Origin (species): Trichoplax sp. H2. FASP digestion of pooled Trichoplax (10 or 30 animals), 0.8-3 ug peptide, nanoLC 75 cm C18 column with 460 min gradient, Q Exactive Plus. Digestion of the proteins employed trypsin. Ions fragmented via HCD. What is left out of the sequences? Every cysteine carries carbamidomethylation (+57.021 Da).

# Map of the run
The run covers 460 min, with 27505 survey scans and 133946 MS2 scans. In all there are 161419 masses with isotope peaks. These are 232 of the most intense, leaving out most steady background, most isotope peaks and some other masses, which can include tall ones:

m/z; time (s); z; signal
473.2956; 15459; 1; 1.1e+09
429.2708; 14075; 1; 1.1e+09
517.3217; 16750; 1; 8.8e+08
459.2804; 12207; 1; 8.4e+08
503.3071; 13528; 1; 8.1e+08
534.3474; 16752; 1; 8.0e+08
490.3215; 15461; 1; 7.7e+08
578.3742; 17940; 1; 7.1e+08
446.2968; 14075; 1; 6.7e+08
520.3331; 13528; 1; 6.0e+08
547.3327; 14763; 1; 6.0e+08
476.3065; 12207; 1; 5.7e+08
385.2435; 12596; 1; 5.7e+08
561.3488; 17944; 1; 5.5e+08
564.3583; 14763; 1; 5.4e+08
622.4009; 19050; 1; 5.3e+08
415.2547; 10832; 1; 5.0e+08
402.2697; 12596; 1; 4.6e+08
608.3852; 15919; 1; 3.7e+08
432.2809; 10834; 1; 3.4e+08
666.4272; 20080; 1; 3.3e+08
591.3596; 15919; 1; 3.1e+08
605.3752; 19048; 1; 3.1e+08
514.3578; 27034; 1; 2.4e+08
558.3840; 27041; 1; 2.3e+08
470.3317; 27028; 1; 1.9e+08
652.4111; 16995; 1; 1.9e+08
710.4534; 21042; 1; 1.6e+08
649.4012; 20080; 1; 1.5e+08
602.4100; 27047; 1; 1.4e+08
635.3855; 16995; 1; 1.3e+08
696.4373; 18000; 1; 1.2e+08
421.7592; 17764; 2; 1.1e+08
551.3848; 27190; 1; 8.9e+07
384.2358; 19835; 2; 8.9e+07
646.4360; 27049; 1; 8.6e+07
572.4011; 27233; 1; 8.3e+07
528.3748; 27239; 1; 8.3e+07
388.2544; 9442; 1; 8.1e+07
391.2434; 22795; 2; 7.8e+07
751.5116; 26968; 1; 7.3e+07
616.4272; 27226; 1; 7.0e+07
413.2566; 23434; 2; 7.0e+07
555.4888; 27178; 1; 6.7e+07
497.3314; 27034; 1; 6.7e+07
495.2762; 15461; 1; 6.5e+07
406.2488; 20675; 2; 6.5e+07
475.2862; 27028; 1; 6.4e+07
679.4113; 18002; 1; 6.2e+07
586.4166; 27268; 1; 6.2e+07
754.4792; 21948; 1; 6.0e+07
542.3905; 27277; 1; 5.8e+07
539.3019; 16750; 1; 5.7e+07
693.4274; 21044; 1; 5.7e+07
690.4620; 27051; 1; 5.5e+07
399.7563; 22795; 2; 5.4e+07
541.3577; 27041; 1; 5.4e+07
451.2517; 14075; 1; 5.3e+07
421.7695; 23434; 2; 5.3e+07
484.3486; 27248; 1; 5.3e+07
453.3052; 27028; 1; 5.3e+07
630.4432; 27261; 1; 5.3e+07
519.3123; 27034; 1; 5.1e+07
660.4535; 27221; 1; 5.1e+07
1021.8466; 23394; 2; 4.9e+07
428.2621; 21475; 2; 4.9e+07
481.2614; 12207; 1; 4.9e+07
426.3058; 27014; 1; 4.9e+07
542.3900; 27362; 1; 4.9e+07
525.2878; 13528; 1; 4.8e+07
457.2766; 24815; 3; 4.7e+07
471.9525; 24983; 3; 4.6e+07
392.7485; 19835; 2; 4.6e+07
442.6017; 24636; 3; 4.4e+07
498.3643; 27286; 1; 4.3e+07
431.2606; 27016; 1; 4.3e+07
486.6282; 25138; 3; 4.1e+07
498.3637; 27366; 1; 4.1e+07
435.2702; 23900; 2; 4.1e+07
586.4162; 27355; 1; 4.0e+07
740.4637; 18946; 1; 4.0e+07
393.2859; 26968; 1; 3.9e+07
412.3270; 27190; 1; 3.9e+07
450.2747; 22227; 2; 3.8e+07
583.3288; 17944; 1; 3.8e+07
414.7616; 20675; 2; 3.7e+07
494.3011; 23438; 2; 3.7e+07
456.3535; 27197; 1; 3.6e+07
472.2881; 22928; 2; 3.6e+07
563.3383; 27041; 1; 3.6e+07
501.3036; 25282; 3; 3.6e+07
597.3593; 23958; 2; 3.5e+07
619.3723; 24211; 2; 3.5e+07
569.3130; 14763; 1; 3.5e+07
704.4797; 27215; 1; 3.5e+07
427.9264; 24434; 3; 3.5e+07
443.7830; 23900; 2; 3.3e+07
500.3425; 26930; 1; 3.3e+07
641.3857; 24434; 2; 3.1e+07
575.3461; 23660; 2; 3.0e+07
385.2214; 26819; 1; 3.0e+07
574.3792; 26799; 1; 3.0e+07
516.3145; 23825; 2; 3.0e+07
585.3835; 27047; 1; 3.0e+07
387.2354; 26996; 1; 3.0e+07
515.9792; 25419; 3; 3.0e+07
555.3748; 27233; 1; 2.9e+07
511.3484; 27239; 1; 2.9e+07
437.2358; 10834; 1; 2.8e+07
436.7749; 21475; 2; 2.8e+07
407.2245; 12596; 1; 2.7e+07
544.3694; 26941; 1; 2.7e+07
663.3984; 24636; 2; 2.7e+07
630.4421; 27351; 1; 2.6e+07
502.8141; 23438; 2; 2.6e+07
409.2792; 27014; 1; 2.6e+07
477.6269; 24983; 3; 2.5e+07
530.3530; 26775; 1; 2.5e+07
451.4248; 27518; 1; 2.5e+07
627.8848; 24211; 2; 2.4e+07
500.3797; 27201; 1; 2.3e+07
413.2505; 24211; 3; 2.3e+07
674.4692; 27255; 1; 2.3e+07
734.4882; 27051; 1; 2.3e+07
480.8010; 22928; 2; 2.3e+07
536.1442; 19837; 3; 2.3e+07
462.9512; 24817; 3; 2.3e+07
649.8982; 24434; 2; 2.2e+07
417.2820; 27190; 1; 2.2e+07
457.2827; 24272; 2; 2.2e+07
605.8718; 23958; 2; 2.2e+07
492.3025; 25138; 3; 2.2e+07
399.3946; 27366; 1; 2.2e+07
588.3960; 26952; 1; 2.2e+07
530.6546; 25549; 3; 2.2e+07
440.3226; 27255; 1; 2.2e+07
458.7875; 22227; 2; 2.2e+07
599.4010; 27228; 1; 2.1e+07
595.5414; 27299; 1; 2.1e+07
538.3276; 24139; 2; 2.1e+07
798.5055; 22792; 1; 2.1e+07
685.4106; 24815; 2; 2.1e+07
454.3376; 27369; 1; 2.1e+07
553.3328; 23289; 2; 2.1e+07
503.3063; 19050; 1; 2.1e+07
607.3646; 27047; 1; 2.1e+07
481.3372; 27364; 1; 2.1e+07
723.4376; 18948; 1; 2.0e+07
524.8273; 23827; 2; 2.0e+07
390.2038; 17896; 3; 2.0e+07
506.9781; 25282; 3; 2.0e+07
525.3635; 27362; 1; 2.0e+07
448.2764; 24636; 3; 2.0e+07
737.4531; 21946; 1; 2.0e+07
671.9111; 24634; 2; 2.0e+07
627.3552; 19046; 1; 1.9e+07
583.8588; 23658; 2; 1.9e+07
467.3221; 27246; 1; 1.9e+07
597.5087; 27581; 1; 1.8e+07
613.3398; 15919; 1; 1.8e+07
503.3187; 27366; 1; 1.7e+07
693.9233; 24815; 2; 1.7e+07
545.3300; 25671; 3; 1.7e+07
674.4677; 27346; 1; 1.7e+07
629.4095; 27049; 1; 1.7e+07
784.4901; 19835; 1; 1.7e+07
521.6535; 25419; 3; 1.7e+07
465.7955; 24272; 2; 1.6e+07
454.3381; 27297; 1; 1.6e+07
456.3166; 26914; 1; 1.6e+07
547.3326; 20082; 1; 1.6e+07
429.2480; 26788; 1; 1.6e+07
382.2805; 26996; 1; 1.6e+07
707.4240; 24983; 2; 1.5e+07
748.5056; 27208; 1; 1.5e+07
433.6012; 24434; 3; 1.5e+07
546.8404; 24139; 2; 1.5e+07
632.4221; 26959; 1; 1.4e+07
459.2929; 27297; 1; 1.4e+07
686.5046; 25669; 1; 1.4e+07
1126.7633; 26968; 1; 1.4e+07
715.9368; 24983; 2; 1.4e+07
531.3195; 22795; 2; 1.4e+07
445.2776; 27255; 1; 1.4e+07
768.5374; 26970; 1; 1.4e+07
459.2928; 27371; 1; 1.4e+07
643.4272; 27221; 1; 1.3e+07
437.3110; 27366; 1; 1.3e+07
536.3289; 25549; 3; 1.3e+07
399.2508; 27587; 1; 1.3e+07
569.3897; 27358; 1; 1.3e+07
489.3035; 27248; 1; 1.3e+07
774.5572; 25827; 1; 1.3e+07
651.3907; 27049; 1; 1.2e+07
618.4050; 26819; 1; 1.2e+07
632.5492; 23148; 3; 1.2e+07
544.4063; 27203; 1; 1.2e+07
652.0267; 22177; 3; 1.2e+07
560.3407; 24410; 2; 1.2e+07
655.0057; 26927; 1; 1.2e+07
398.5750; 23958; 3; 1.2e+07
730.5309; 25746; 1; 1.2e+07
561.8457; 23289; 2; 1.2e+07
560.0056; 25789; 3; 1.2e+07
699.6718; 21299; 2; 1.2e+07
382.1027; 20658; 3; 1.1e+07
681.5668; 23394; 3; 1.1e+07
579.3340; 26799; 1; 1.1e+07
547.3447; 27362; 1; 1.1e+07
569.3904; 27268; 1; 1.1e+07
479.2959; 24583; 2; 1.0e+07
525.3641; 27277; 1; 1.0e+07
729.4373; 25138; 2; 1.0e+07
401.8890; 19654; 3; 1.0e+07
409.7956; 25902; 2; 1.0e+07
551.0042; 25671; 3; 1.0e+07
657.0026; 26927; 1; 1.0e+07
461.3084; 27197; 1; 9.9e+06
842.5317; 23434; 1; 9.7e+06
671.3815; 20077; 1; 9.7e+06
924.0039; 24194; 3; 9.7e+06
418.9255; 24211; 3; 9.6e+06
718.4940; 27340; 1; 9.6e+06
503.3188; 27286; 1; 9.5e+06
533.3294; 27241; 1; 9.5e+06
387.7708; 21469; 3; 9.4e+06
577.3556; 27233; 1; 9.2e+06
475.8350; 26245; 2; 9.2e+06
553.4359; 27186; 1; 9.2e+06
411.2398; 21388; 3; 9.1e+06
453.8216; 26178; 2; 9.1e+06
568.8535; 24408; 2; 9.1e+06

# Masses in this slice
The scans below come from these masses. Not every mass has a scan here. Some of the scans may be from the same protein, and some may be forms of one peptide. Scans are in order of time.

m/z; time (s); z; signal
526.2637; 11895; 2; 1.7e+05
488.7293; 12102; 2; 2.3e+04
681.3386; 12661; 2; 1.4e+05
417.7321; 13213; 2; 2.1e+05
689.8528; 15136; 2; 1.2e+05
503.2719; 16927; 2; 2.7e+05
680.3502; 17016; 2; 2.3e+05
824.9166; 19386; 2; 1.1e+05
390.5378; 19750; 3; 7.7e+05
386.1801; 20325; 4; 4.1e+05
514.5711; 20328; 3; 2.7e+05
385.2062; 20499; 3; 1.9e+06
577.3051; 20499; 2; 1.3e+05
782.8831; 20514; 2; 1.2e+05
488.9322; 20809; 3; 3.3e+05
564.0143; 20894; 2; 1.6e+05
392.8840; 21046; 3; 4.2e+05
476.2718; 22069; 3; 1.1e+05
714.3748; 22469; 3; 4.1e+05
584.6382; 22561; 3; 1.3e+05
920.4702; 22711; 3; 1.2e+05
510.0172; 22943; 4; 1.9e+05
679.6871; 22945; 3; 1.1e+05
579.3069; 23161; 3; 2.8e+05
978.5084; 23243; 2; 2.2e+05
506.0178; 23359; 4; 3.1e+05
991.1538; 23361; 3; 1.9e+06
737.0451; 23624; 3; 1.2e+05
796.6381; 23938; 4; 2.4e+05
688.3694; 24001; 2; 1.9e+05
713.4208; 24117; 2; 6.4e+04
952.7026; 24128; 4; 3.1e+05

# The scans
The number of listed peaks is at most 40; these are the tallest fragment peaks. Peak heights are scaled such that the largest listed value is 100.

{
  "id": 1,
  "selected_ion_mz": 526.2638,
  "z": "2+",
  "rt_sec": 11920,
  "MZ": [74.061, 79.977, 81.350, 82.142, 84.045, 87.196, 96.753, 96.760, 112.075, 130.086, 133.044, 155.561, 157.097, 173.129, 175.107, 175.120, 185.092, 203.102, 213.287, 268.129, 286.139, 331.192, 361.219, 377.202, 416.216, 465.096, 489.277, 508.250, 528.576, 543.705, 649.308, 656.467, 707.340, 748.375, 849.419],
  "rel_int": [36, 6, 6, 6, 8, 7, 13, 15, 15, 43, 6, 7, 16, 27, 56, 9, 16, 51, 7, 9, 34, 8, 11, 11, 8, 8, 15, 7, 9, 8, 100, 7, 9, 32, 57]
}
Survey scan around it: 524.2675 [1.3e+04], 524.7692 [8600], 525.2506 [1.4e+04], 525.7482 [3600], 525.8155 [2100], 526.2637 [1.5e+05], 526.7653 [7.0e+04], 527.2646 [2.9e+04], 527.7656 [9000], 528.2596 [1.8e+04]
First choice: TTTVCQSVR
Confidence in the match: 99%
Fragment ions: 74.06 a1, 84.05 imm(Q-NH3), 133.04 imm(C(cam)), 175.11 a2, 175.12 y1, 185.09 b2-H2O, 203.10 b2, 286.14 b3-H2O, 361.22 y3, 489.28 y4, 649.31 y5, 748.38 y6, 849.42 y7

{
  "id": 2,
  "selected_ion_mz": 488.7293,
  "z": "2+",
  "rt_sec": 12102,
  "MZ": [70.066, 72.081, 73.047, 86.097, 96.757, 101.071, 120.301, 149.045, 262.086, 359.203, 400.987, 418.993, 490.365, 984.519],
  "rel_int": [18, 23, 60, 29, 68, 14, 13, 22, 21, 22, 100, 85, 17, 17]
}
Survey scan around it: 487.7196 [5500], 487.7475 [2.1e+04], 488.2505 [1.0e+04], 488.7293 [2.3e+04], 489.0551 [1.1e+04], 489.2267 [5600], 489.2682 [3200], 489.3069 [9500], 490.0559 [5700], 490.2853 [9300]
First choice: TCQLDPSR
Confidence in the match: 90%
Fragment ions: 70.07 imm(P), 86.10 imm(L/I), 101.07 imm(Q), 262.09 b2, 359.20 y3

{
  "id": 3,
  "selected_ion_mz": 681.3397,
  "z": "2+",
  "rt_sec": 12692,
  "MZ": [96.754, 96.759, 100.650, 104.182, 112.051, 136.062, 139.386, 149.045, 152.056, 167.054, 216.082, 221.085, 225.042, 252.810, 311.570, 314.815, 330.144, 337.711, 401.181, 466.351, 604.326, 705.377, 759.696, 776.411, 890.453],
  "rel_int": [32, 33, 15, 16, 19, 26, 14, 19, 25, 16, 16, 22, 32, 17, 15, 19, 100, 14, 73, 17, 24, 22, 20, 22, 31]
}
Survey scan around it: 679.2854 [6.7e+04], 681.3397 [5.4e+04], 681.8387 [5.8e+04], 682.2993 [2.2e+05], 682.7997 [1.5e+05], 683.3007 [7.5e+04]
First choice: [-17.0265]-QFAAANATAGTVEK
Confidence in the match: 90%
Fragment ions: 330.14 b3, 401.18 b4, 604.33 y6, 705.38 y7, 776.41 y8, 890.45 y9

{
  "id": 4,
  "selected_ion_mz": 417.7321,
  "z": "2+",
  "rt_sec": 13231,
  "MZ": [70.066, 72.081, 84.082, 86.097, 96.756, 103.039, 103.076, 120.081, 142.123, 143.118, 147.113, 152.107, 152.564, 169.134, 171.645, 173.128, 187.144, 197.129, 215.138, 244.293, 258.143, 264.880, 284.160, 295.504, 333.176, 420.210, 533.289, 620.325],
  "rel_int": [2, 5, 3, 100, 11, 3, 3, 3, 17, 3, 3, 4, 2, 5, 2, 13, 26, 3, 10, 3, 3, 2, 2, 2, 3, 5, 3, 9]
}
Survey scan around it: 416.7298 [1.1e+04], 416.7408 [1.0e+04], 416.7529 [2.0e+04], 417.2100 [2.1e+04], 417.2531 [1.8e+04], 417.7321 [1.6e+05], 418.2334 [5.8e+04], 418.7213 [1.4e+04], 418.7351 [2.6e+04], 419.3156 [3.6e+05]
First choice: LTSLSGEK
Confidence in the match: 99%
Fragment ions: 84.08 imm(K-NH3), 86.10 imm(L/I), 147.11 y1, 187.14 a2, 197.13 b2-H2O, 215.14 b2, 258.14 y2-H2O, 284.16 b3-H2O, 333.18 y3, 420.21 y4, 533.29 y5, 620.33 y6

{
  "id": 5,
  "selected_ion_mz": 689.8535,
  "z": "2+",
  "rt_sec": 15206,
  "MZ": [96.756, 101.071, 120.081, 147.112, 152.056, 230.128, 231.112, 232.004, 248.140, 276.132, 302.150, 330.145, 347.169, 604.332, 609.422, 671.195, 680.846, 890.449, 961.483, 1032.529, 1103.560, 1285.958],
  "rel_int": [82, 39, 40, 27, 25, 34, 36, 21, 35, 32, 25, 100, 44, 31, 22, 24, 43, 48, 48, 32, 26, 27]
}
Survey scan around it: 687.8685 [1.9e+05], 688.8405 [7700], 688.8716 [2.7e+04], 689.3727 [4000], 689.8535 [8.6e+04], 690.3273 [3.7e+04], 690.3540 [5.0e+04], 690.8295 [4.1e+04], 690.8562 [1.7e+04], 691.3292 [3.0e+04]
Compared with scan 3, this peptide measures about 17.03 Da heavier. Recurring here: that scan's y6 and y9. Moved by the same mass: scan 3's b3 to 347.17.
First choice: QFAAANATAGTVEK
Confidence in the match: 99%
Fragment ions: 101.07 a1, 120.08 imm(F), 147.11 y1, 248.14 a2, 276.13 b2, 330.15 b3-NH3, 347.17 b3, 604.33 y6, 680.85 prec-H2O^2+, 890.45 y9, 961.48 y10, 1032.53 y11, 1103.56 b12

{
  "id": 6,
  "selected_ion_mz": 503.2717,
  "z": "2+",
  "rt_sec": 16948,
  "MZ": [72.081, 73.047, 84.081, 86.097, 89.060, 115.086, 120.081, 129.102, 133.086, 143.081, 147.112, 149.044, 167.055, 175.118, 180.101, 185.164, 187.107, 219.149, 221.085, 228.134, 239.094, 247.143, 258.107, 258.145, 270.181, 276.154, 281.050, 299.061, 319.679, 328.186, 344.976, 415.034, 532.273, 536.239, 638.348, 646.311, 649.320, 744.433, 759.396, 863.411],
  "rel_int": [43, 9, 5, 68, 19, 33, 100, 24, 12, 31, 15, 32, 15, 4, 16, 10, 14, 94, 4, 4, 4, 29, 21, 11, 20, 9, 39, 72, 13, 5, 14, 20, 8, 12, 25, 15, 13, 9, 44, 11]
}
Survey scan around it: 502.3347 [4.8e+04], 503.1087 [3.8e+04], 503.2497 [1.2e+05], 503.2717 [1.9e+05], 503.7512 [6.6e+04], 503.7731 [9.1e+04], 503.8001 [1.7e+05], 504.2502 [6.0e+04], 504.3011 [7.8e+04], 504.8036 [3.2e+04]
First choice: FVLNEQQK
Confidence in the match: 99%
Fragment ions: 72.08 imm(V), 84.08 imm(K-NH3), 86.10 imm(L/I), 120.08 imm(F), 129.10 y1-H2O, 147.11 y1, 219.15 a2, 228.13 internal-LN, 247.14 b2, 258.15 y2-NH3, 532.27 y4, 646.31 y5, 759.40 y6
Likely co-fragmented peptide: AADVLMEEK (2+, m/z 503.25): 143.08 b2, 258.11 b3, 276.15 y2, 536.24 y4, 649.32 y5, 863.41 y7

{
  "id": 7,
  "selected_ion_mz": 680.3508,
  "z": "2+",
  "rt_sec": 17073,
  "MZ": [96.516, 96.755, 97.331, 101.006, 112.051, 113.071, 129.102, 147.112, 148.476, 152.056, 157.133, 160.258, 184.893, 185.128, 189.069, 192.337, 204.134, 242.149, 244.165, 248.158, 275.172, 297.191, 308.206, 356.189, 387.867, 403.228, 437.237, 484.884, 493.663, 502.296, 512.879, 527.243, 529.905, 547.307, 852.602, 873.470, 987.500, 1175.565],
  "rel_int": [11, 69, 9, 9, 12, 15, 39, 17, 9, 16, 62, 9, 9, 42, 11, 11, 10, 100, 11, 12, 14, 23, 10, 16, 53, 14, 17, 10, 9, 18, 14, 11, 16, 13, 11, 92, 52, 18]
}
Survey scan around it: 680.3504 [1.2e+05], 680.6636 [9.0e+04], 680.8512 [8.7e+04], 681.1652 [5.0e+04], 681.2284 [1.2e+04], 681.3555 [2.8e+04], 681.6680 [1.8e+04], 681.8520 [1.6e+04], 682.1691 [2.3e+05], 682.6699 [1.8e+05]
First choice: ALGMNPTQAEVTK
Confidence in the match: 99%
Fragment ions: 129.10 y1-H2O, 147.11 y1, 157.13 a2, 185.13 b2, 189.07 internal-GM, 242.15 b3, 248.16 y2, 437.24 y8^2+, 527.24 internal-PTQAE, 547.31 y5, 873.47 y8, 987.50 y9, 1175.57 y11

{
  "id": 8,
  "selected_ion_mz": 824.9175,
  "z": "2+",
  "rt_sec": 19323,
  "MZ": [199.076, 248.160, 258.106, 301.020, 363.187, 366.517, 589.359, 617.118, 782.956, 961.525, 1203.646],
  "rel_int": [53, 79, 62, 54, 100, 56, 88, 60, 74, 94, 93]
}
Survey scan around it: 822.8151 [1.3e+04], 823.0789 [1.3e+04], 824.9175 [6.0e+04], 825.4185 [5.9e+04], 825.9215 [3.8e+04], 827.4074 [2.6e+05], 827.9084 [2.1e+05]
First choice: TSEQLEDASVIIDTK
Confidence in the match: 90%
Fragment ions: 248.16 y2, 258.11 internal-EQ, 363.19 y3, 589.36 y5, 961.53 y9, 1203.65 y11

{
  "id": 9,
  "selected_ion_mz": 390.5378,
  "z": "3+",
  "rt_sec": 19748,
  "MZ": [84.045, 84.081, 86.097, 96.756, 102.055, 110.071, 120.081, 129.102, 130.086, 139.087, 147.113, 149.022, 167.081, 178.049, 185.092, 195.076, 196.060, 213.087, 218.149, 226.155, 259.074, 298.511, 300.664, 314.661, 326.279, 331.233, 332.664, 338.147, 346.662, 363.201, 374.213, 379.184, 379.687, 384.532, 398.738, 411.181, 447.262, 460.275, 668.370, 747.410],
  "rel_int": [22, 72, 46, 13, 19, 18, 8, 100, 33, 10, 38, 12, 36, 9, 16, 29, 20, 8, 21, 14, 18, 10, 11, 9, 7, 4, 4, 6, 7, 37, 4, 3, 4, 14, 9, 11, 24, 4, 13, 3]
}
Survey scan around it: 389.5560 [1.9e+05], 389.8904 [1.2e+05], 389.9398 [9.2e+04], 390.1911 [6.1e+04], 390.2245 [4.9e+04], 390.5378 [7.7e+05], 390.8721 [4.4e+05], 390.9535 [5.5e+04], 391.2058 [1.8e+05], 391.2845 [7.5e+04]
First choice: EM[+15.9949]PKAHEIAK
Confidence in the match: 99%
Fragment ions: 84.05 imm(E-H2O), 84.08 imm(K-NH3), 86.10 imm(L/I), 102.06 a1, 110.07 imm(H), 129.10 y1-H2O, 130.09 y1-NH3, 147.11 y1, 213.09 b2-CH4SO, 218.15 y2, 259.07 b2-H2O, 298.51 y8^3+, 331.23 y3, 338.15 internal-AHE, 346.66 b6-H2O^2+, 384.53 prec-H2O^3+, 398.74 y7^2+, 411.18 b7-H2O^2+, 447.26 y8^2+, 460.28 y4, 668.37 y6

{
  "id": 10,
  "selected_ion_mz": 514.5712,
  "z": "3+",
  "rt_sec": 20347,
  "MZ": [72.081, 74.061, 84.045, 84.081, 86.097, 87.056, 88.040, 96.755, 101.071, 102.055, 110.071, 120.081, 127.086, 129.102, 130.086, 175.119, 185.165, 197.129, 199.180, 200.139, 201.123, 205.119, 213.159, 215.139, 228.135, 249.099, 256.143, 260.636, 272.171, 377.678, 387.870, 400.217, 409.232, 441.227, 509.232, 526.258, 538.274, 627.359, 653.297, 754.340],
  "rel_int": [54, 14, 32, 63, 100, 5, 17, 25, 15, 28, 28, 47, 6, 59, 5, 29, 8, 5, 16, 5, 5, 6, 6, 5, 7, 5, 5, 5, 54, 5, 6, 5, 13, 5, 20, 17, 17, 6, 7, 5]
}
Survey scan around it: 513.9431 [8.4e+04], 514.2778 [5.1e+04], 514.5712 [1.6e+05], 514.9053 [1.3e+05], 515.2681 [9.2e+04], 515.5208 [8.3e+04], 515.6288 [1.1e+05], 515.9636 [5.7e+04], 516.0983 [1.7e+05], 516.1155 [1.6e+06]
First choice: KGPENFDTDEHPR
Confidence in the match: 99%
Fragment ions: 74.06 imm(T), 84.05 imm(E-H2O), 84.08 imm(K-NH3), 87.06 imm(N), 88.04 imm(D), 102.06 imm(E), 110.07 imm(H), 120.08 imm(F), 175.12 y1, 205.12 y3^2+, 260.64 y4-H2O^2+, 272.17 y2, 377.68 y6^2+, 409.23 y3, 509.23 b5-NH3, 526.26 b5, 538.27 y4, 653.30 y5, 754.34 y6

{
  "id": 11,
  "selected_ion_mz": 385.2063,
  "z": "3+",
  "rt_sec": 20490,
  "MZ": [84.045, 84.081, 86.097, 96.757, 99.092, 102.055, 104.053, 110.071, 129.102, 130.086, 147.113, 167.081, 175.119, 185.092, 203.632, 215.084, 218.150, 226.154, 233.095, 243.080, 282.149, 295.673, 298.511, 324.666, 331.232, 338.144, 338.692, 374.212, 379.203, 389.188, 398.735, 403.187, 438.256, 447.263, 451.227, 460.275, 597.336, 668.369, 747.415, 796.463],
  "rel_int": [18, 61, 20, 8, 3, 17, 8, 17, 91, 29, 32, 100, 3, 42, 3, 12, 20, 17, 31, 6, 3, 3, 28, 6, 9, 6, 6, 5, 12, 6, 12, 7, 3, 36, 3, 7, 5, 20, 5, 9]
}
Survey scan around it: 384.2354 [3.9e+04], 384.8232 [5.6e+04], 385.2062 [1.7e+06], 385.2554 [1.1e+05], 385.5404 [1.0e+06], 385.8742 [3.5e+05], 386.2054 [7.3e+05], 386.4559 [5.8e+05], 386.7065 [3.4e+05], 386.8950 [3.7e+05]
Compared with scan 9, this peptide measures about 15.99 Da lighter. The peaks in common include scan 9's y1, y2, y3, y4, y6, y7^2+, y8^2+ and y8^3+.
First choice: EMPKAHEIAK
Confidence in the match: 99%
Fragment ions: 84.05 imm(E-H2O), 84.08 imm(K-NH3), 86.10 imm(L/I), 102.06 a1, 104.05 imm(M), 110.07 imm(H), 129.10 y1-H2O, 130.09 y1-NH3, 147.11 y1, 218.15 y2, 226.15 internal-PK, 233.10 a2, 243.08 b2-H2O, 298.51 y8^3+, 331.23 y3, 338.14 internal-AHE, 379.20 prec-H2O^3+, 398.74 y7^2+, 403.19 b7-H2O^2+, 438.26 y8-H2O^2+, 447.26 y8^2+, 451.23 internal-AHEI, 460.28 y4, 597.34 y5, 668.37 y6, 796.46 y7

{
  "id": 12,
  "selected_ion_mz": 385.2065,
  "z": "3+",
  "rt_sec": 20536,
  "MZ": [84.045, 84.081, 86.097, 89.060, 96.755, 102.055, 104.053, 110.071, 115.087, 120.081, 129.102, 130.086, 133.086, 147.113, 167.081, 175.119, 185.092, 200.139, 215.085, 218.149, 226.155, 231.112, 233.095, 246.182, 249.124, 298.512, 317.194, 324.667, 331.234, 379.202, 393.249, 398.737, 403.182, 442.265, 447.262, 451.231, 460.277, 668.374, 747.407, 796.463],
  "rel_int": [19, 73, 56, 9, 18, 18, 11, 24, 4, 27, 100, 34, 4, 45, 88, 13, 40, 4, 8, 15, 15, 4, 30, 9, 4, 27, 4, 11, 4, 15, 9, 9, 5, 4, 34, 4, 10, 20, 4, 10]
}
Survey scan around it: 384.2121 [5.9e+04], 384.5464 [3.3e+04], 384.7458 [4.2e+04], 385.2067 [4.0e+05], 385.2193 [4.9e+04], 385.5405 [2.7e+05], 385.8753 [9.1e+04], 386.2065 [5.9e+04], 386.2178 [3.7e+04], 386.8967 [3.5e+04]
The same precursor as scan 11. Recurring here: that scan's y2, y3, y4, y6, y7, y7^2+, y8^2+ and y8^3+.
First choice: EMPKAHEIAK
Confidence in the match: 99%
Fragment ions: 84.05 imm(E-H2O), 84.08 imm(K-NH3), 86.10 imm(L/I), 102.06 a1, 104.05 imm(M), 110.07 imm(H), 129.10 y1-H2O, 130.09 y1-NH3, 147.11 y1, 200.14 y2-H2O, 218.15 y2, 226.16 internal-PK, 233.10 a2, 298.51 y8^3+, 331.23 y3, 379.20 prec-H2O^3+, 398.74 y7^2+, 403.18 b7-H2O^2+, 442.27 y4-H2O, 447.26 y8^2+, 451.23 internal-AHEI, 460.28 y4, 668.37 y6, 796.46 y7

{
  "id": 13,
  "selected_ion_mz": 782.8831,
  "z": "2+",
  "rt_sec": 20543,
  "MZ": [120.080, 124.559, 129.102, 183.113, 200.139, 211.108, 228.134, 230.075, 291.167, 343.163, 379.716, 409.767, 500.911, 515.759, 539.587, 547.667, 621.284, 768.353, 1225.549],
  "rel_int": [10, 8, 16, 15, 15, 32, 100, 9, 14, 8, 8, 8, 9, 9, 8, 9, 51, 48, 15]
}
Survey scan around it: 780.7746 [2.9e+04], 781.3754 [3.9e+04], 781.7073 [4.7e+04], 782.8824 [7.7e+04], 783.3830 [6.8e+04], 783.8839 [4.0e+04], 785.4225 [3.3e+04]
First choice: LNLNDNIFSQDGSK
Confidence in the match: 90%
Fragment ions: 120.08 imm(F), 129.10 y1-H2O, 200.14 a2, 211.11 b2-NH3, 228.13 b2, 230.08 internal-ND, 291.17 y3, 343.16 internal-LND, 621.28 y6, 768.35 y7

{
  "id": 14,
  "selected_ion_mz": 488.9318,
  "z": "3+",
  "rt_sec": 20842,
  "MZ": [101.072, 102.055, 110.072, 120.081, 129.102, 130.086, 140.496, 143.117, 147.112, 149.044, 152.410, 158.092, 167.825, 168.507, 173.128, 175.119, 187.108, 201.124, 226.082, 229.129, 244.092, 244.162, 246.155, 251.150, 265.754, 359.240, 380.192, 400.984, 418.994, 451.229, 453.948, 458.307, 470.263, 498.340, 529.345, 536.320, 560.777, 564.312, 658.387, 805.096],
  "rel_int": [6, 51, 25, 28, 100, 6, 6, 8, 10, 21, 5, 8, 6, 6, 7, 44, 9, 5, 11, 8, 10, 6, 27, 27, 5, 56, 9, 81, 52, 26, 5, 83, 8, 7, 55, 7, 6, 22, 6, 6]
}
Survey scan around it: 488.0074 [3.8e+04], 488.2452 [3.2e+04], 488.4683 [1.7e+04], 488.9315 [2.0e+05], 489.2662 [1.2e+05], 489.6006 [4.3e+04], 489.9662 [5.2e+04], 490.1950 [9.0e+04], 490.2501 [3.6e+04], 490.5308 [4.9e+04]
First choice: LHEAIENEAVLAR
Confidence in the match: 99%
Fragment ions: 102.06 imm(E), 110.07 imm(H), 158.09 y1-NH3, 175.12 y1, 226.08 internal-EN-H2O, 229.13 y2-NH3, 244.09 internal-EN, 246.16 y2, 251.15 b2, 359.24 y3, 380.19 b3, 451.23 b4, 458.31 y4, 529.35 y5, 536.32 a5, 564.31 b5, 658.39 y6

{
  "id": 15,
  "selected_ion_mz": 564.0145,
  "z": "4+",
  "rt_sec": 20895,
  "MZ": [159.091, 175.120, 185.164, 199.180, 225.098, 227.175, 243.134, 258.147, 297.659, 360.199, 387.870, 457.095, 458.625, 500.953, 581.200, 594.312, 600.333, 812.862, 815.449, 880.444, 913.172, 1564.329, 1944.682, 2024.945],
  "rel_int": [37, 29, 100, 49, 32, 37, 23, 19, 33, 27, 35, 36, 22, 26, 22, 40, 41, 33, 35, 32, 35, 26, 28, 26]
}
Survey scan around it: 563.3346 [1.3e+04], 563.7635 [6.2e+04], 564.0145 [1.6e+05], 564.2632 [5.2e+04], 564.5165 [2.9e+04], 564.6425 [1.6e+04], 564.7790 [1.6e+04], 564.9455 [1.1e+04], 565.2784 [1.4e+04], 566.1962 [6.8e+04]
First choice: IVDNWEDNEKETANPHGQR at M+1
Confidence in the match: 90%
Fragment ions: 159.09 imm(W), 175.12 y1, 185.16 a2, 258.15 internal-EK, 297.66 y5^2+, 360.20 y3, 594.31 y5, 812.86 y14^2+, 880.44 y8

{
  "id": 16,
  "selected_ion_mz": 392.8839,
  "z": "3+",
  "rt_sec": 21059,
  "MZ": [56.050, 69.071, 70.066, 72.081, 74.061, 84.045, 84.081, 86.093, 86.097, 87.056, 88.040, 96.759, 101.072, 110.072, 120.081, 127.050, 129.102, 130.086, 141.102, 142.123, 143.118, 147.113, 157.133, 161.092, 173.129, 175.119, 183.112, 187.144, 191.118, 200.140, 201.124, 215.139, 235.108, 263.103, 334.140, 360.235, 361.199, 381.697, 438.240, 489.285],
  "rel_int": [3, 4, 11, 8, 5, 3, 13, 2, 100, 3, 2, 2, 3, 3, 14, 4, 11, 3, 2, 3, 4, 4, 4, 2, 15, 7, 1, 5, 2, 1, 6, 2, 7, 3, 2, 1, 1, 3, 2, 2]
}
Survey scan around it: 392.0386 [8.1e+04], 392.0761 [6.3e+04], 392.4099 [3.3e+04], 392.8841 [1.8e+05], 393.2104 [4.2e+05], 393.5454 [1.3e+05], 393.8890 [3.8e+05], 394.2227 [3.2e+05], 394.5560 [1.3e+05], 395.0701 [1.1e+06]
First choice: LTSLSGEKWR
Confidence in the match: 99%
Fragment ions: 74.06 imm(T), 84.05 imm(E-H2O), 84.08 imm(K-NH3), 86.10 imm(L/I), 173.13 internal-SL-CO, 175.12 y1, 183.11 internal-SL-H2O, 187.14 a2, 201.12 internal-SL, 215.14 b2, 361.20 y2, 381.70 y6^2+, 438.24 y7^2+

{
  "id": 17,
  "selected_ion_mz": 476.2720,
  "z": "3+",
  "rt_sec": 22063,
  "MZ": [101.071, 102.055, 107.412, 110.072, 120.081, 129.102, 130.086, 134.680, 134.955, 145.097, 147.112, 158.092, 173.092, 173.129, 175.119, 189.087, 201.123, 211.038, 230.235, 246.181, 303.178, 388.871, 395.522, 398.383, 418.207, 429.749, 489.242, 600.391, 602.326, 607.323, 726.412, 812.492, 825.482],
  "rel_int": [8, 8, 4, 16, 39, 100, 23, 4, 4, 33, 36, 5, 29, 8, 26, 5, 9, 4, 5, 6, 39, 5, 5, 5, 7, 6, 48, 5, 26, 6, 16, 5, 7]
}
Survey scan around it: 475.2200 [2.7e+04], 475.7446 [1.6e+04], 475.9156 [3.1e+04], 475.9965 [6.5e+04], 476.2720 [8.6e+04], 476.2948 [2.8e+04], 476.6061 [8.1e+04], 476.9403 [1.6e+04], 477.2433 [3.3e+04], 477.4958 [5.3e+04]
First choice: KLGLEANVIADAGR
Confidence in the match: 90%
Fragment ions: 102.06 imm(E), 158.09 y1-NH3, 175.12 y1, 303.18 y3, 418.21 y4, 489.24 y5, 602.33 y6, 726.41 b7, 825.48 b8

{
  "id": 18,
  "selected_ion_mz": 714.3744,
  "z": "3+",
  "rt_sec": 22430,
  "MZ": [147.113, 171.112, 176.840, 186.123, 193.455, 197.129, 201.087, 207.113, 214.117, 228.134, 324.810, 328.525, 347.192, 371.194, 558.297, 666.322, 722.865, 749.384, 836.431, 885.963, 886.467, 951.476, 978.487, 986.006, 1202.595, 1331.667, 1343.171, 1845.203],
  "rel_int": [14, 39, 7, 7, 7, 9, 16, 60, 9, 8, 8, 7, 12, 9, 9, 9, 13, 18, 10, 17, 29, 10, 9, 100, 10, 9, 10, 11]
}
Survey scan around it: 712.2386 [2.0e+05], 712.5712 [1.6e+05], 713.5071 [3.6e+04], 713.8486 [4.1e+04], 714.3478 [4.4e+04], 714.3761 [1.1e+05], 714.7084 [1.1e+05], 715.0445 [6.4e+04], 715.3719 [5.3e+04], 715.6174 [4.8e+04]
First choice: AVAEVNLIEAEEQRELAEK
Confidence in the match: 90%
Fragment ions: 147.11 y1, 171.11 b2, 186.12 internal-VN-CO, 201.09 internal-AE, 214.12 internal-VN, 228.13 internal-NL, 347.19 y3, 371.19 b4, 666.32 y11^2+, 722.87 y12^2+, 836.43 y14^2+, 885.96 y15^2+, 886.47 y15^2+ isotope, 986.01 y17^2+, 1202.60 y10

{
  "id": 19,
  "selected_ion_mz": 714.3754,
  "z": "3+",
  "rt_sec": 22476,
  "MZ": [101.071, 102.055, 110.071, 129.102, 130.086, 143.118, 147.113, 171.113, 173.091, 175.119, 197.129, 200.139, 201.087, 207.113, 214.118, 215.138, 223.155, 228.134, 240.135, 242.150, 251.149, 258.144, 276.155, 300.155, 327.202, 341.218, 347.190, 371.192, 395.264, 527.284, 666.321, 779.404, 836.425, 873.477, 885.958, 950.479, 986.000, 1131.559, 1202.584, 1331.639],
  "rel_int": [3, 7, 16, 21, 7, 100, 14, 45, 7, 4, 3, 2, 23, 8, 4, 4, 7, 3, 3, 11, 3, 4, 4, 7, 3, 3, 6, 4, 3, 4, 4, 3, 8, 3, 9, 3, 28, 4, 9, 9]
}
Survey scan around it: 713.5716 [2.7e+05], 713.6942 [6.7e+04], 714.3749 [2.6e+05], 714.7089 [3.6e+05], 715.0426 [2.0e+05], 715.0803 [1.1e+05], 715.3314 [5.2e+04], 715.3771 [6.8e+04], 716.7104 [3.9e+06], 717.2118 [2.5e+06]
The same precursor as scan 18. Shared peaks include that scan's b4, y1, y3, y10, y11^2+, y14^2+, y15^2+ and y17^2+.
First choice: AVAEVNLIEAEEQRELAEK
Confidence in the match: 99%
Fragment ions: 101.07 imm(Q), 102.06 imm(E), 129.10 y1-H2O, 130.09 y1-NH3, 143.12 a2, 147.11 y1, 171.11 b2, 173.09 internal-AE-CO, 200.14 internal-NL-CO, 201.09 internal-AE, 214.12 internal-VN, 228.13 internal-NL, 242.15 b3, 258.14 y2-H2O, 276.16 y2, 300.16 internal-VAE, 327.20 internal-VNL, 341.22 internal-NLI, 347.19 y3, 371.19 b4, 666.32 y11^2+, 779.40 y13^2+, 836.43 y14^2+, 873.48 y7, 885.96 y15^2+, 950.48 y16^2+, 986.00 y17^2+, 1131.56 y9, 1202.58 y10, 1331.64 y11

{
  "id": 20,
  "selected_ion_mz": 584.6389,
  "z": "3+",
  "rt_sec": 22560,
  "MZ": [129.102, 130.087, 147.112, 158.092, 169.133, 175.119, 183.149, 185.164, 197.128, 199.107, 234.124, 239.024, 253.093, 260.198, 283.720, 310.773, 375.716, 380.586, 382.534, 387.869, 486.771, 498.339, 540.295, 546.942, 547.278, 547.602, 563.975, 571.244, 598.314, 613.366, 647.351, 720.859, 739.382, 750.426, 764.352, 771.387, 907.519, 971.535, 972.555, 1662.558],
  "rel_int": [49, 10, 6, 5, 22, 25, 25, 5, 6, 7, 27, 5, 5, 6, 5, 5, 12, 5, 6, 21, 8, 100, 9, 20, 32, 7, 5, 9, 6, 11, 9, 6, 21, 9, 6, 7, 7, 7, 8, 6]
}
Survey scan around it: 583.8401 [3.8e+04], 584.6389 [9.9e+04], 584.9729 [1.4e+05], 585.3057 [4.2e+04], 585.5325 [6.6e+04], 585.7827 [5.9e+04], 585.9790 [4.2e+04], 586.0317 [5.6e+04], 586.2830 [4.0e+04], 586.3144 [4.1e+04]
First choice: LPTM[+15.9949]VDSELHDPLLR
Confidence in the match: 99%
Fragment ions: 158.09 y1-NH3, 175.12 y1, 183.15 a2, 375.72 y6^2+, 498.34 y4, 540.30 y9^2+, 546.94 y14^3+, 547.28 y14^3+ isotope, 613.37 y5, 720.86 y12^2+, 739.38 y13-CH4SO^2+, 750.43 y6, 771.39 y13^2+

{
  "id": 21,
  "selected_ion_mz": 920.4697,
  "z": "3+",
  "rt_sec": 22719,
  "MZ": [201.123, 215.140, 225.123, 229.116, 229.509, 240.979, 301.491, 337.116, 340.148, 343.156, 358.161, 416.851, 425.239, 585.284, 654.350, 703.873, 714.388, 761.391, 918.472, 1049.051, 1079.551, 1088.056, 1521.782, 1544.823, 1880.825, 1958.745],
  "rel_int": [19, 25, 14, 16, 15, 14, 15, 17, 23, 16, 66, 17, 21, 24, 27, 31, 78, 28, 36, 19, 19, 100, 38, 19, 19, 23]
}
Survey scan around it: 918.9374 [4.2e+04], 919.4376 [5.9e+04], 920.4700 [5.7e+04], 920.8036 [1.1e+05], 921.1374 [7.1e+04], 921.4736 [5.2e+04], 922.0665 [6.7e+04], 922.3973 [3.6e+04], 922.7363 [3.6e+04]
First choice: ELDLNPEITNVN[+0.9840]GGAISLGHPVGASGAR
Confidence in the match: 60%
Fragment ions: 201.12 internal-IS, 215.14 a2, 225.12 b2-H2O, 229.12 internal-LD, 340.15 b3-H2O, 358.16 b3, 585.28 b5, 654.35 internal-PEITNV, 703.87 y16^2+, 714.39 y8, 761.39 y17^2+, 918.47 y20^2+, 1079.55 y23-NH3^2+, 1088.06 y23^2+, 1521.78 y17

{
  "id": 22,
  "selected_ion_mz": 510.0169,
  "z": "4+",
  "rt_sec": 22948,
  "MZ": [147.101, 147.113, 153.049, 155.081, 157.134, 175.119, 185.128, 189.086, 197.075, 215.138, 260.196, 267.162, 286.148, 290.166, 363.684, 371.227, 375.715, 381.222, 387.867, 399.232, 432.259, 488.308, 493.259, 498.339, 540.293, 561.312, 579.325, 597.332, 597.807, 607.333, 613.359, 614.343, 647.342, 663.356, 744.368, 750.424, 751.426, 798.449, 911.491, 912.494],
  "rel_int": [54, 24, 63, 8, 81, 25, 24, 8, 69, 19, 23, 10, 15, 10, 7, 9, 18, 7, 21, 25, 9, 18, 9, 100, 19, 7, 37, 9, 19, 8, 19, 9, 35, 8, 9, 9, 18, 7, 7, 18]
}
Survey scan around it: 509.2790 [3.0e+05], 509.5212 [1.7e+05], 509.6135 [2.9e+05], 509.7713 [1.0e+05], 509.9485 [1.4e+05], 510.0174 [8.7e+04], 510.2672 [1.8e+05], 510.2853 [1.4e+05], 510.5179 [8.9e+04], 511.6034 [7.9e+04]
Compared with scan 20, the neutral mass is about 285.14 Da heavier. Recurring here: that scan's y1, y4, y5, y6, y6^2+ and y9^2+.
First choice: ERLPTM[+15.9949]VDSELHDPLLR
Confidence in the match: 99%
Fragment ions: 175.12 y1, 286.15 b2, 290.17 b5-H2O^2+, 363.68 b6-H2O^2+, 375.72 y6^2+, 381.22 b3-H2O, 399.23 b3, 432.26 y7^2+, 498.34 y4, 540.29 y9^2+, 579.33 b5-H2O, 597.33 b5, 597.81 y10^2+, 613.36 y5, 647.34 y11^2+, 744.37 b6, 750.42 y6

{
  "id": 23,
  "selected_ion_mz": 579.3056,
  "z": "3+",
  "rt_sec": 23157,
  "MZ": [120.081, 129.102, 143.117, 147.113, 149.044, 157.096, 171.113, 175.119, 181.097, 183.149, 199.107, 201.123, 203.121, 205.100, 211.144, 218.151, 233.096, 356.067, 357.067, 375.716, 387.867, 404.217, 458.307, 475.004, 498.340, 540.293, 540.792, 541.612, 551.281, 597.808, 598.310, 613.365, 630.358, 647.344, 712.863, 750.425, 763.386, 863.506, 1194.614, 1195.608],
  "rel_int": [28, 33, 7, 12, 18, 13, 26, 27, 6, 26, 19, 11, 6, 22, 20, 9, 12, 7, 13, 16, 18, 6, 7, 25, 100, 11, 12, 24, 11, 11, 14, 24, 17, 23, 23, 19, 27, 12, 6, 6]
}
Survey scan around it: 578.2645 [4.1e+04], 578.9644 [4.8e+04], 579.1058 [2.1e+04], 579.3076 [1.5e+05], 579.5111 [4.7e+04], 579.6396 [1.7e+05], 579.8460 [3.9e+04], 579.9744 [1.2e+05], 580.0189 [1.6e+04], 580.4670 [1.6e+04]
Compared with scan 20, this peptide measures about 16.00 Da lighter. The peaks in common include scan 20's y1, y4, y5, y6, y6^2+ and y9^2+. Moved by the same mass, divided by the ion's charge: that scan's y12^2+ to 712.86, y13^2+ to 763.39, y14^3+ to 541.61.
First choice: LPTMVDSELHDPLLR
Confidence in the match: 99%
Fragment ions: 171.11 internal-PT-CO, 175.12 y1, 181.10 internal-PT-H2O, 183.15 a2, 199.11 internal-PT, 205.10 internal-TM-CO, 211.14 b2, 233.10 internal-TM, 375.72 y6^2+, 498.34 y4, 540.29 y9^2+, 540.79 y9^2+ isotope, 541.61 y14^3+, 597.81 y10^2+, 598.31 y10^2+ isotope, 613.37 y5, 647.34 y11^2+, 712.86 y12^2+, 750.43 y6, 763.39 y13^2+, 863.51 y7, 1194.61 y10, 1195.61 y10 isotope

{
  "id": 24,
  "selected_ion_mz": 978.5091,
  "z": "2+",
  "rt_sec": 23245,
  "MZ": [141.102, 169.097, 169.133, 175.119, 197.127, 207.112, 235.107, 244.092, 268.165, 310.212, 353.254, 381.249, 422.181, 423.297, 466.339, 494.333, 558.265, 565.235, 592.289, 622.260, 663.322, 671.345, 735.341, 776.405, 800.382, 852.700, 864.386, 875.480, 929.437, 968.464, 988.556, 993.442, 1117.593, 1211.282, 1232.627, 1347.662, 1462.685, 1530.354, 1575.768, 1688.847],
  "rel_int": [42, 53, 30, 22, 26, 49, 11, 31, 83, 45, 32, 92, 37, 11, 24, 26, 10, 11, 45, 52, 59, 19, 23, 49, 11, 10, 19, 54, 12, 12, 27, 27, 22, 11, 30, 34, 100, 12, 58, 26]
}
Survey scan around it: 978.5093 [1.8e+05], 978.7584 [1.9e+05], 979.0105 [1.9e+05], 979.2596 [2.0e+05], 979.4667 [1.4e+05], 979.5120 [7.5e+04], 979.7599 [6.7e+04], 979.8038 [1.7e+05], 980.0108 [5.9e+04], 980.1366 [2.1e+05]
First choice: APVLIDDDEIVIAGISCR
Confidence in the match: 99%
Fragment ions: 141.10 a2, 169.10 b2, 169.13 internal-PV-CO, 175.12 y1, 197.13 internal-PV, 268.17 b3, 310.21 internal-PVL, 353.25 a4, 381.25 b4, 422.18 y3, 423.30 internal-PVLI, 466.34 a5, 494.33 b5, 592.29 y5, 663.32 y6, 776.41 y7, 875.48 y8, 968.46 b9, 988.56 y9, 1117.59 y10, 1232.63 y11, 1347.66 y12, 1462.69 y13, 1575.77 y14, 1688.85 y15

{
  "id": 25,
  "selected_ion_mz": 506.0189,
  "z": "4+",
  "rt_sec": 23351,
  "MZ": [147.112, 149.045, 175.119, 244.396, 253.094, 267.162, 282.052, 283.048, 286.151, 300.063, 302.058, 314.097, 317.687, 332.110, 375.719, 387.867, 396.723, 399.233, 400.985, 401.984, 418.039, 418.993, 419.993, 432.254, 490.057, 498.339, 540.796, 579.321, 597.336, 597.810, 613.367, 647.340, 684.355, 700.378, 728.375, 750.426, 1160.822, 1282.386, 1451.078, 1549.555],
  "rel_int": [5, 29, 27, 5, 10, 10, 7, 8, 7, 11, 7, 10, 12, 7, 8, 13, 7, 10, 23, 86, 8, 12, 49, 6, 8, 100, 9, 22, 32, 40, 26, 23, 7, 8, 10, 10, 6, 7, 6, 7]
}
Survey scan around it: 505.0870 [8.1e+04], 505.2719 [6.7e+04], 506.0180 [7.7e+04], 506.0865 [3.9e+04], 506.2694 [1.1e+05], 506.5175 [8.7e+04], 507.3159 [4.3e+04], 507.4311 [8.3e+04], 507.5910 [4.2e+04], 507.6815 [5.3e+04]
Relative to scan 22, the neutral mass is about 15.99 Da lighter. Recurring here: scan 22's y1, y4, y5, y6, y6^2+, y7^2+, y10^2+ and y11^2+. Shifted by that mass: that scan's b6 to 728.38.
First choice: ERLPTMVDSELHDPLLR
Confidence in the match: 99%
Fragment ions: 175.12 y1, 253.09 internal-HD, 286.15 b2, 314.10 internal-DSE-H2O, 332.11 internal-DSE, 375.72 y6^2+, 399.23 b3, 432.25 y7^2+, 498.34 y4, 579.32 b5-H2O, 597.34 b5, 597.81 y10^2+, 613.37 y5, 647.34 y11^2+, 700.38 a6, 728.38 b6, 750.43 y6

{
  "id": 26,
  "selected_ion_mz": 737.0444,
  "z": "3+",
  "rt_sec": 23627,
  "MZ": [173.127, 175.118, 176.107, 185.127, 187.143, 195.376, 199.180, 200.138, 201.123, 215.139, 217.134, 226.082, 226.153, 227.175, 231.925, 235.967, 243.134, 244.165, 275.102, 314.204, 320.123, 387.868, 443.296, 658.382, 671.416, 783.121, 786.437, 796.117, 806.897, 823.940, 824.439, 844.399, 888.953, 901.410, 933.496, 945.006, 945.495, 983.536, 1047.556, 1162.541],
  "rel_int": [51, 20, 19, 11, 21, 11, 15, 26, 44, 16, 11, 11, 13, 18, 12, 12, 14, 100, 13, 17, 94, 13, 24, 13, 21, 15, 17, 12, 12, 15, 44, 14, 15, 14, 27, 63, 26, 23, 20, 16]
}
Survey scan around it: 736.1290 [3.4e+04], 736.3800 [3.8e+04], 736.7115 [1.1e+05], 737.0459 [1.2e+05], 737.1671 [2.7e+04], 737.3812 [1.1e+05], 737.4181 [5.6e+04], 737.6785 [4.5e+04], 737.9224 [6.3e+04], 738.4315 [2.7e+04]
First choice: DGFLENQTKELFDEVAKPK at M+1
Confidence in the match: 85%
Fragment ions: 226.15 y2-H2O, 244.17 y2, 320.12 b3, 443.30 y4, 671.42 y6, 786.44 y7, 823.94 y14^2+, 824.44 y14^2+ isotope, 933.50 y8, 945.01 y16^2+, 1162.54 b10

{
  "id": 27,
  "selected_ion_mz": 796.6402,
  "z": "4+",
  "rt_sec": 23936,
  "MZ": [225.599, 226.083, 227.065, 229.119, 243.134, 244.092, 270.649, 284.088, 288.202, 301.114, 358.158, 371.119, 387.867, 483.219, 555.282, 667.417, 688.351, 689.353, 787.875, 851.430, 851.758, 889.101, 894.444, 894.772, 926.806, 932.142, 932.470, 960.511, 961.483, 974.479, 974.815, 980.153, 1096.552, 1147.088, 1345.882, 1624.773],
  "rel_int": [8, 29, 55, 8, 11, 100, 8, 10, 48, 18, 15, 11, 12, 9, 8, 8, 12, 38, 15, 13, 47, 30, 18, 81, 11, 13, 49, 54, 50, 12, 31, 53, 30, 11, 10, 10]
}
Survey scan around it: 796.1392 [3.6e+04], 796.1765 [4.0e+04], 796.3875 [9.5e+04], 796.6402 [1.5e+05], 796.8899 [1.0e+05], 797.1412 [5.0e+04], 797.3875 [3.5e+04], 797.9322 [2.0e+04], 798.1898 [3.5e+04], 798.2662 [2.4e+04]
First choice: DQGSLEDFVEGLRVFDKDGN[+0.9840]GTINSAELR at M+1
Confidence in the match: 85%
Fragment ions: 226.08 b2-H2O, 227.07 b2-NH3, 229.12 internal-VE, 243.13 internal-LE, 244.09 b2, 284.09 b3-NH3, 288.20 y2, 301.11 b3, 358.16 internal-LED, 371.12 b4-NH3, 483.22 b5-H2O, 688.35 y13^2+, 689.35 y6, 851.76 y23^3+, 894.77 y24^3+, 932.47 y25^3+, 960.51 y9, 961.48 y26^3+, 1096.55 y20^2+

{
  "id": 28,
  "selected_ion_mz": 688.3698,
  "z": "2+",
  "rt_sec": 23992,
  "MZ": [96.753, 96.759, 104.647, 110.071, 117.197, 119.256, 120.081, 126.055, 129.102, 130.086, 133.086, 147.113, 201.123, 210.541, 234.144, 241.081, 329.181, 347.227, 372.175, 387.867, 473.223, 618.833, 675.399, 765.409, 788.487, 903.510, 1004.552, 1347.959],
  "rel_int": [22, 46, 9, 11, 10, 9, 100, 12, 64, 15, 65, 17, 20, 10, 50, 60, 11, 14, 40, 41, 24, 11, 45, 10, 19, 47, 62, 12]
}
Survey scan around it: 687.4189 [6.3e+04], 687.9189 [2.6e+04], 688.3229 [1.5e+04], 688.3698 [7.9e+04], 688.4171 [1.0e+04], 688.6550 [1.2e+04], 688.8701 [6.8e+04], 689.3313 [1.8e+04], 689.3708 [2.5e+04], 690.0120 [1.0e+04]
First choice: [+42.0106]-TDLTDITNLLSK
Confidence in the match: 99%
Fragment ions: 129.10 y1-H2O, 130.09 y1-NH3, 147.11 y1, 201.12 internal-LS, 234.14 y2, 241.08 b2-H2O, 329.18 internal-ITN, 347.23 y3, 372.18 b3, 473.22 b4, 675.40 y6, 788.49 y7, 903.51 y8, 1004.55 y9

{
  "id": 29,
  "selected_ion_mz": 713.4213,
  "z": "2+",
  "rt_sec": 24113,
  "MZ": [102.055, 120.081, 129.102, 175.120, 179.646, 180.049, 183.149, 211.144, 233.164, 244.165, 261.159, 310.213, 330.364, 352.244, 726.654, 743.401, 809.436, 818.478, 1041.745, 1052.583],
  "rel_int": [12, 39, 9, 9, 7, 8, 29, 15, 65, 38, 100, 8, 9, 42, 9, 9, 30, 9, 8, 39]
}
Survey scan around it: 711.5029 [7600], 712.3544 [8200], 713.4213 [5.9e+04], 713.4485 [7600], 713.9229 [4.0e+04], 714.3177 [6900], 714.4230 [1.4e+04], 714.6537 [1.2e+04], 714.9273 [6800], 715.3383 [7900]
First choice: FIIPIVLGDVDPK
Confidence in the match: 80%
Fragment ions: 120.08 imm(F), 129.10 y1-H2O, 183.15 internal-IP-CO, 211.14 internal-IP, 233.16 a2, 244.17 y2, 261.16 b2, 310.21 internal-PIV, 743.40 y7, 1052.58 y10

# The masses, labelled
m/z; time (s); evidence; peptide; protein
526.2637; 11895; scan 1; TTTVCQSVR; Uncharacterized protein (B3SED8)
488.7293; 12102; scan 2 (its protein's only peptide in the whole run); TCQLDPSR; Acyltransferase (B3RM34) (rests on one peptide)
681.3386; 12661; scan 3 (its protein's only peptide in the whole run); [-17.0265]-QFAAANATAGTVEK; Uncharacterized protein (B3RNN0) (rests on one peptide)
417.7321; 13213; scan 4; LTSLSGEK; HMG box domain-containing protein (B3RY09)
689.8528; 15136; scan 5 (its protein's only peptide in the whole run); QFAAANATAGTVEK; Uncharacterized protein (B3RNN0) (rests on one peptide)
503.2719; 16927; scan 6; FVLNEQQK; Fructose-1,6-bisphosphatase isozyme 2 (B3RSK4)
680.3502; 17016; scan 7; ALGMNPTQAEVTK; EF-hand domain-containing protein (B3S9B3)
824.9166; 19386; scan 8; TSEQLEDASVIIDTK; Uncharacterized protein (B3RSZ3)
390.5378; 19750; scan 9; EM[+15.9949]PKAHEIAK; HMG box domain-containing protein (B3RY09)
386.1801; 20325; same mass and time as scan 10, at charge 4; KGPENFDTDEHPR; 3-ketoacyl-CoA thiolase, mitochondrial (B3RLS6)
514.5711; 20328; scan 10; KGPENFDTDEHPR; 3-ketoacyl-CoA thiolase, mitochondrial (B3RLS6)
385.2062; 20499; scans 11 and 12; EMPKAHEIAK; HMG box domain-containing protein (B3RY09)
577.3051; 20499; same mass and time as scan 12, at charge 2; EMPKAHEIAK; HMG box domain-containing protein (B3RY09)
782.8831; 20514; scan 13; LNLNDNIFSQDGSK; Ran-GTPase activating protein 1 C-terminal domain-containing protein (B3RY26)
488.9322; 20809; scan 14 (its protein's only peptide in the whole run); LHEAIENEAVLAR; Uncharacterized protein (B3RLQ9) (rests on one peptide)
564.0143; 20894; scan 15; IVDNWEDNEKETANPHGQR at M+1; Uncharacterized protein (B3RSZ3)
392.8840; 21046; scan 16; LTSLSGEKWR; HMG box domain-containing protein (B3RY09)
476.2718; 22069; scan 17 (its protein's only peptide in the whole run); KLGLEANVIADAGR; peptidyl-tRNA hydrolase (B3RK32) (rests on one peptide)
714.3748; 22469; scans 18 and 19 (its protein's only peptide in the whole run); AVAEVNLIEAEEQRELAEK; PH domain-containing protein (B3SAQ2) (rests on one peptide)
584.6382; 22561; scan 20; LPTM[+15.9949]VDSELHDPLLR; Uncharacterized protein (B3RSZ3)
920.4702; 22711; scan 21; ELDLNPEITNVN[+0.9840]GGAISLGHPVGASGAR (uncertain); 3-ketoacyl-CoA thiolase, mitochondrial (B3RLS6), if the peptide is right
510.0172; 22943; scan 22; ERLPTM[+15.9949]VDSELHDPLLR; Uncharacterized protein (B3RSZ3)
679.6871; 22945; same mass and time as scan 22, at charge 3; ERLPTM[+15.9949]VDSELHDPLLR; Uncharacterized protein (B3RSZ3)
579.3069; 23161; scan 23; LPTMVDSELHDPLLR; Uncharacterized protein (B3RSZ3)
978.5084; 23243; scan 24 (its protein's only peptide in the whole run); APVLIDDDEIVIAGISCR; Fatty acid synthase (B3S912) (rests on one peptide)
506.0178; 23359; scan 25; ERLPTMVDSELHDPLLR; Uncharacterized protein (B3RSZ3)
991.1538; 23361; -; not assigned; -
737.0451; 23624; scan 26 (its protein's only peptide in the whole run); DGFLENQTKELFDEVAKPK at M+1; Fatty acid synthase (B3S912) (rests on one peptide)
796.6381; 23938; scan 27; DQGSLEDFVEGLRVFDKDGN[+0.9840]GTINSAELR at M+1; EF-hand domain-containing protein (B3S9B3)
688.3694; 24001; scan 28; [+42.0106]-TDLTDITNLLSK; Ran-GTPase activating protein 1 C-terminal domain-containing protein (B3RY26)
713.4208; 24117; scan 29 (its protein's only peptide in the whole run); FIIPIVLGDVDPK (uncertain); TIR domain-containing protein (B3SDH1), if the peptide is right (rests on one peptide)
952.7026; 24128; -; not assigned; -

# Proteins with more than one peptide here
- Scans 4, 9, 11, 12 and 16: 3 peptides of HMG box domain-containing protein (TRIADDRAFT_56397, B3RY09, Trichoplax adhaerens). These scans cover residues 86-95 and 168-177 of its 253 residues.
- Scans 7 and 27: 2 peptides of EF-hand domain-containing protein (TRIADDRAFT_60842, B3S9B3, Trichoplax adhaerens). These scans cover residues 38-50 and 80-108 of its 149 residues.
- Scans 8, 15, 20, 22, 23 and 25: 4 peptides of Uncharacterized protein (TRIADDRAFT_23113, B3RSZ3, Trichoplax adhaerens). These scans cover residues 224-240, 284-298 and 430-448 of its 633 residues.
- Scans 13 and 28: 2 peptides of Ran-GTPase activating protein 1 C-terminal domain-containing protein (TRIADDRAFT_56415, B3RY26, Trichoplax adhaerens). These scans cover residues 2-13 and 237-250 of its 497 residues.
- Scans 24 and 26: 2 peptides of Fatty acid synthase (TRIADDRAFT_31339, B3S912, Trichoplax adhaerens). These scans cover residues 2-19 and 2003-2021 of its 2530 residues.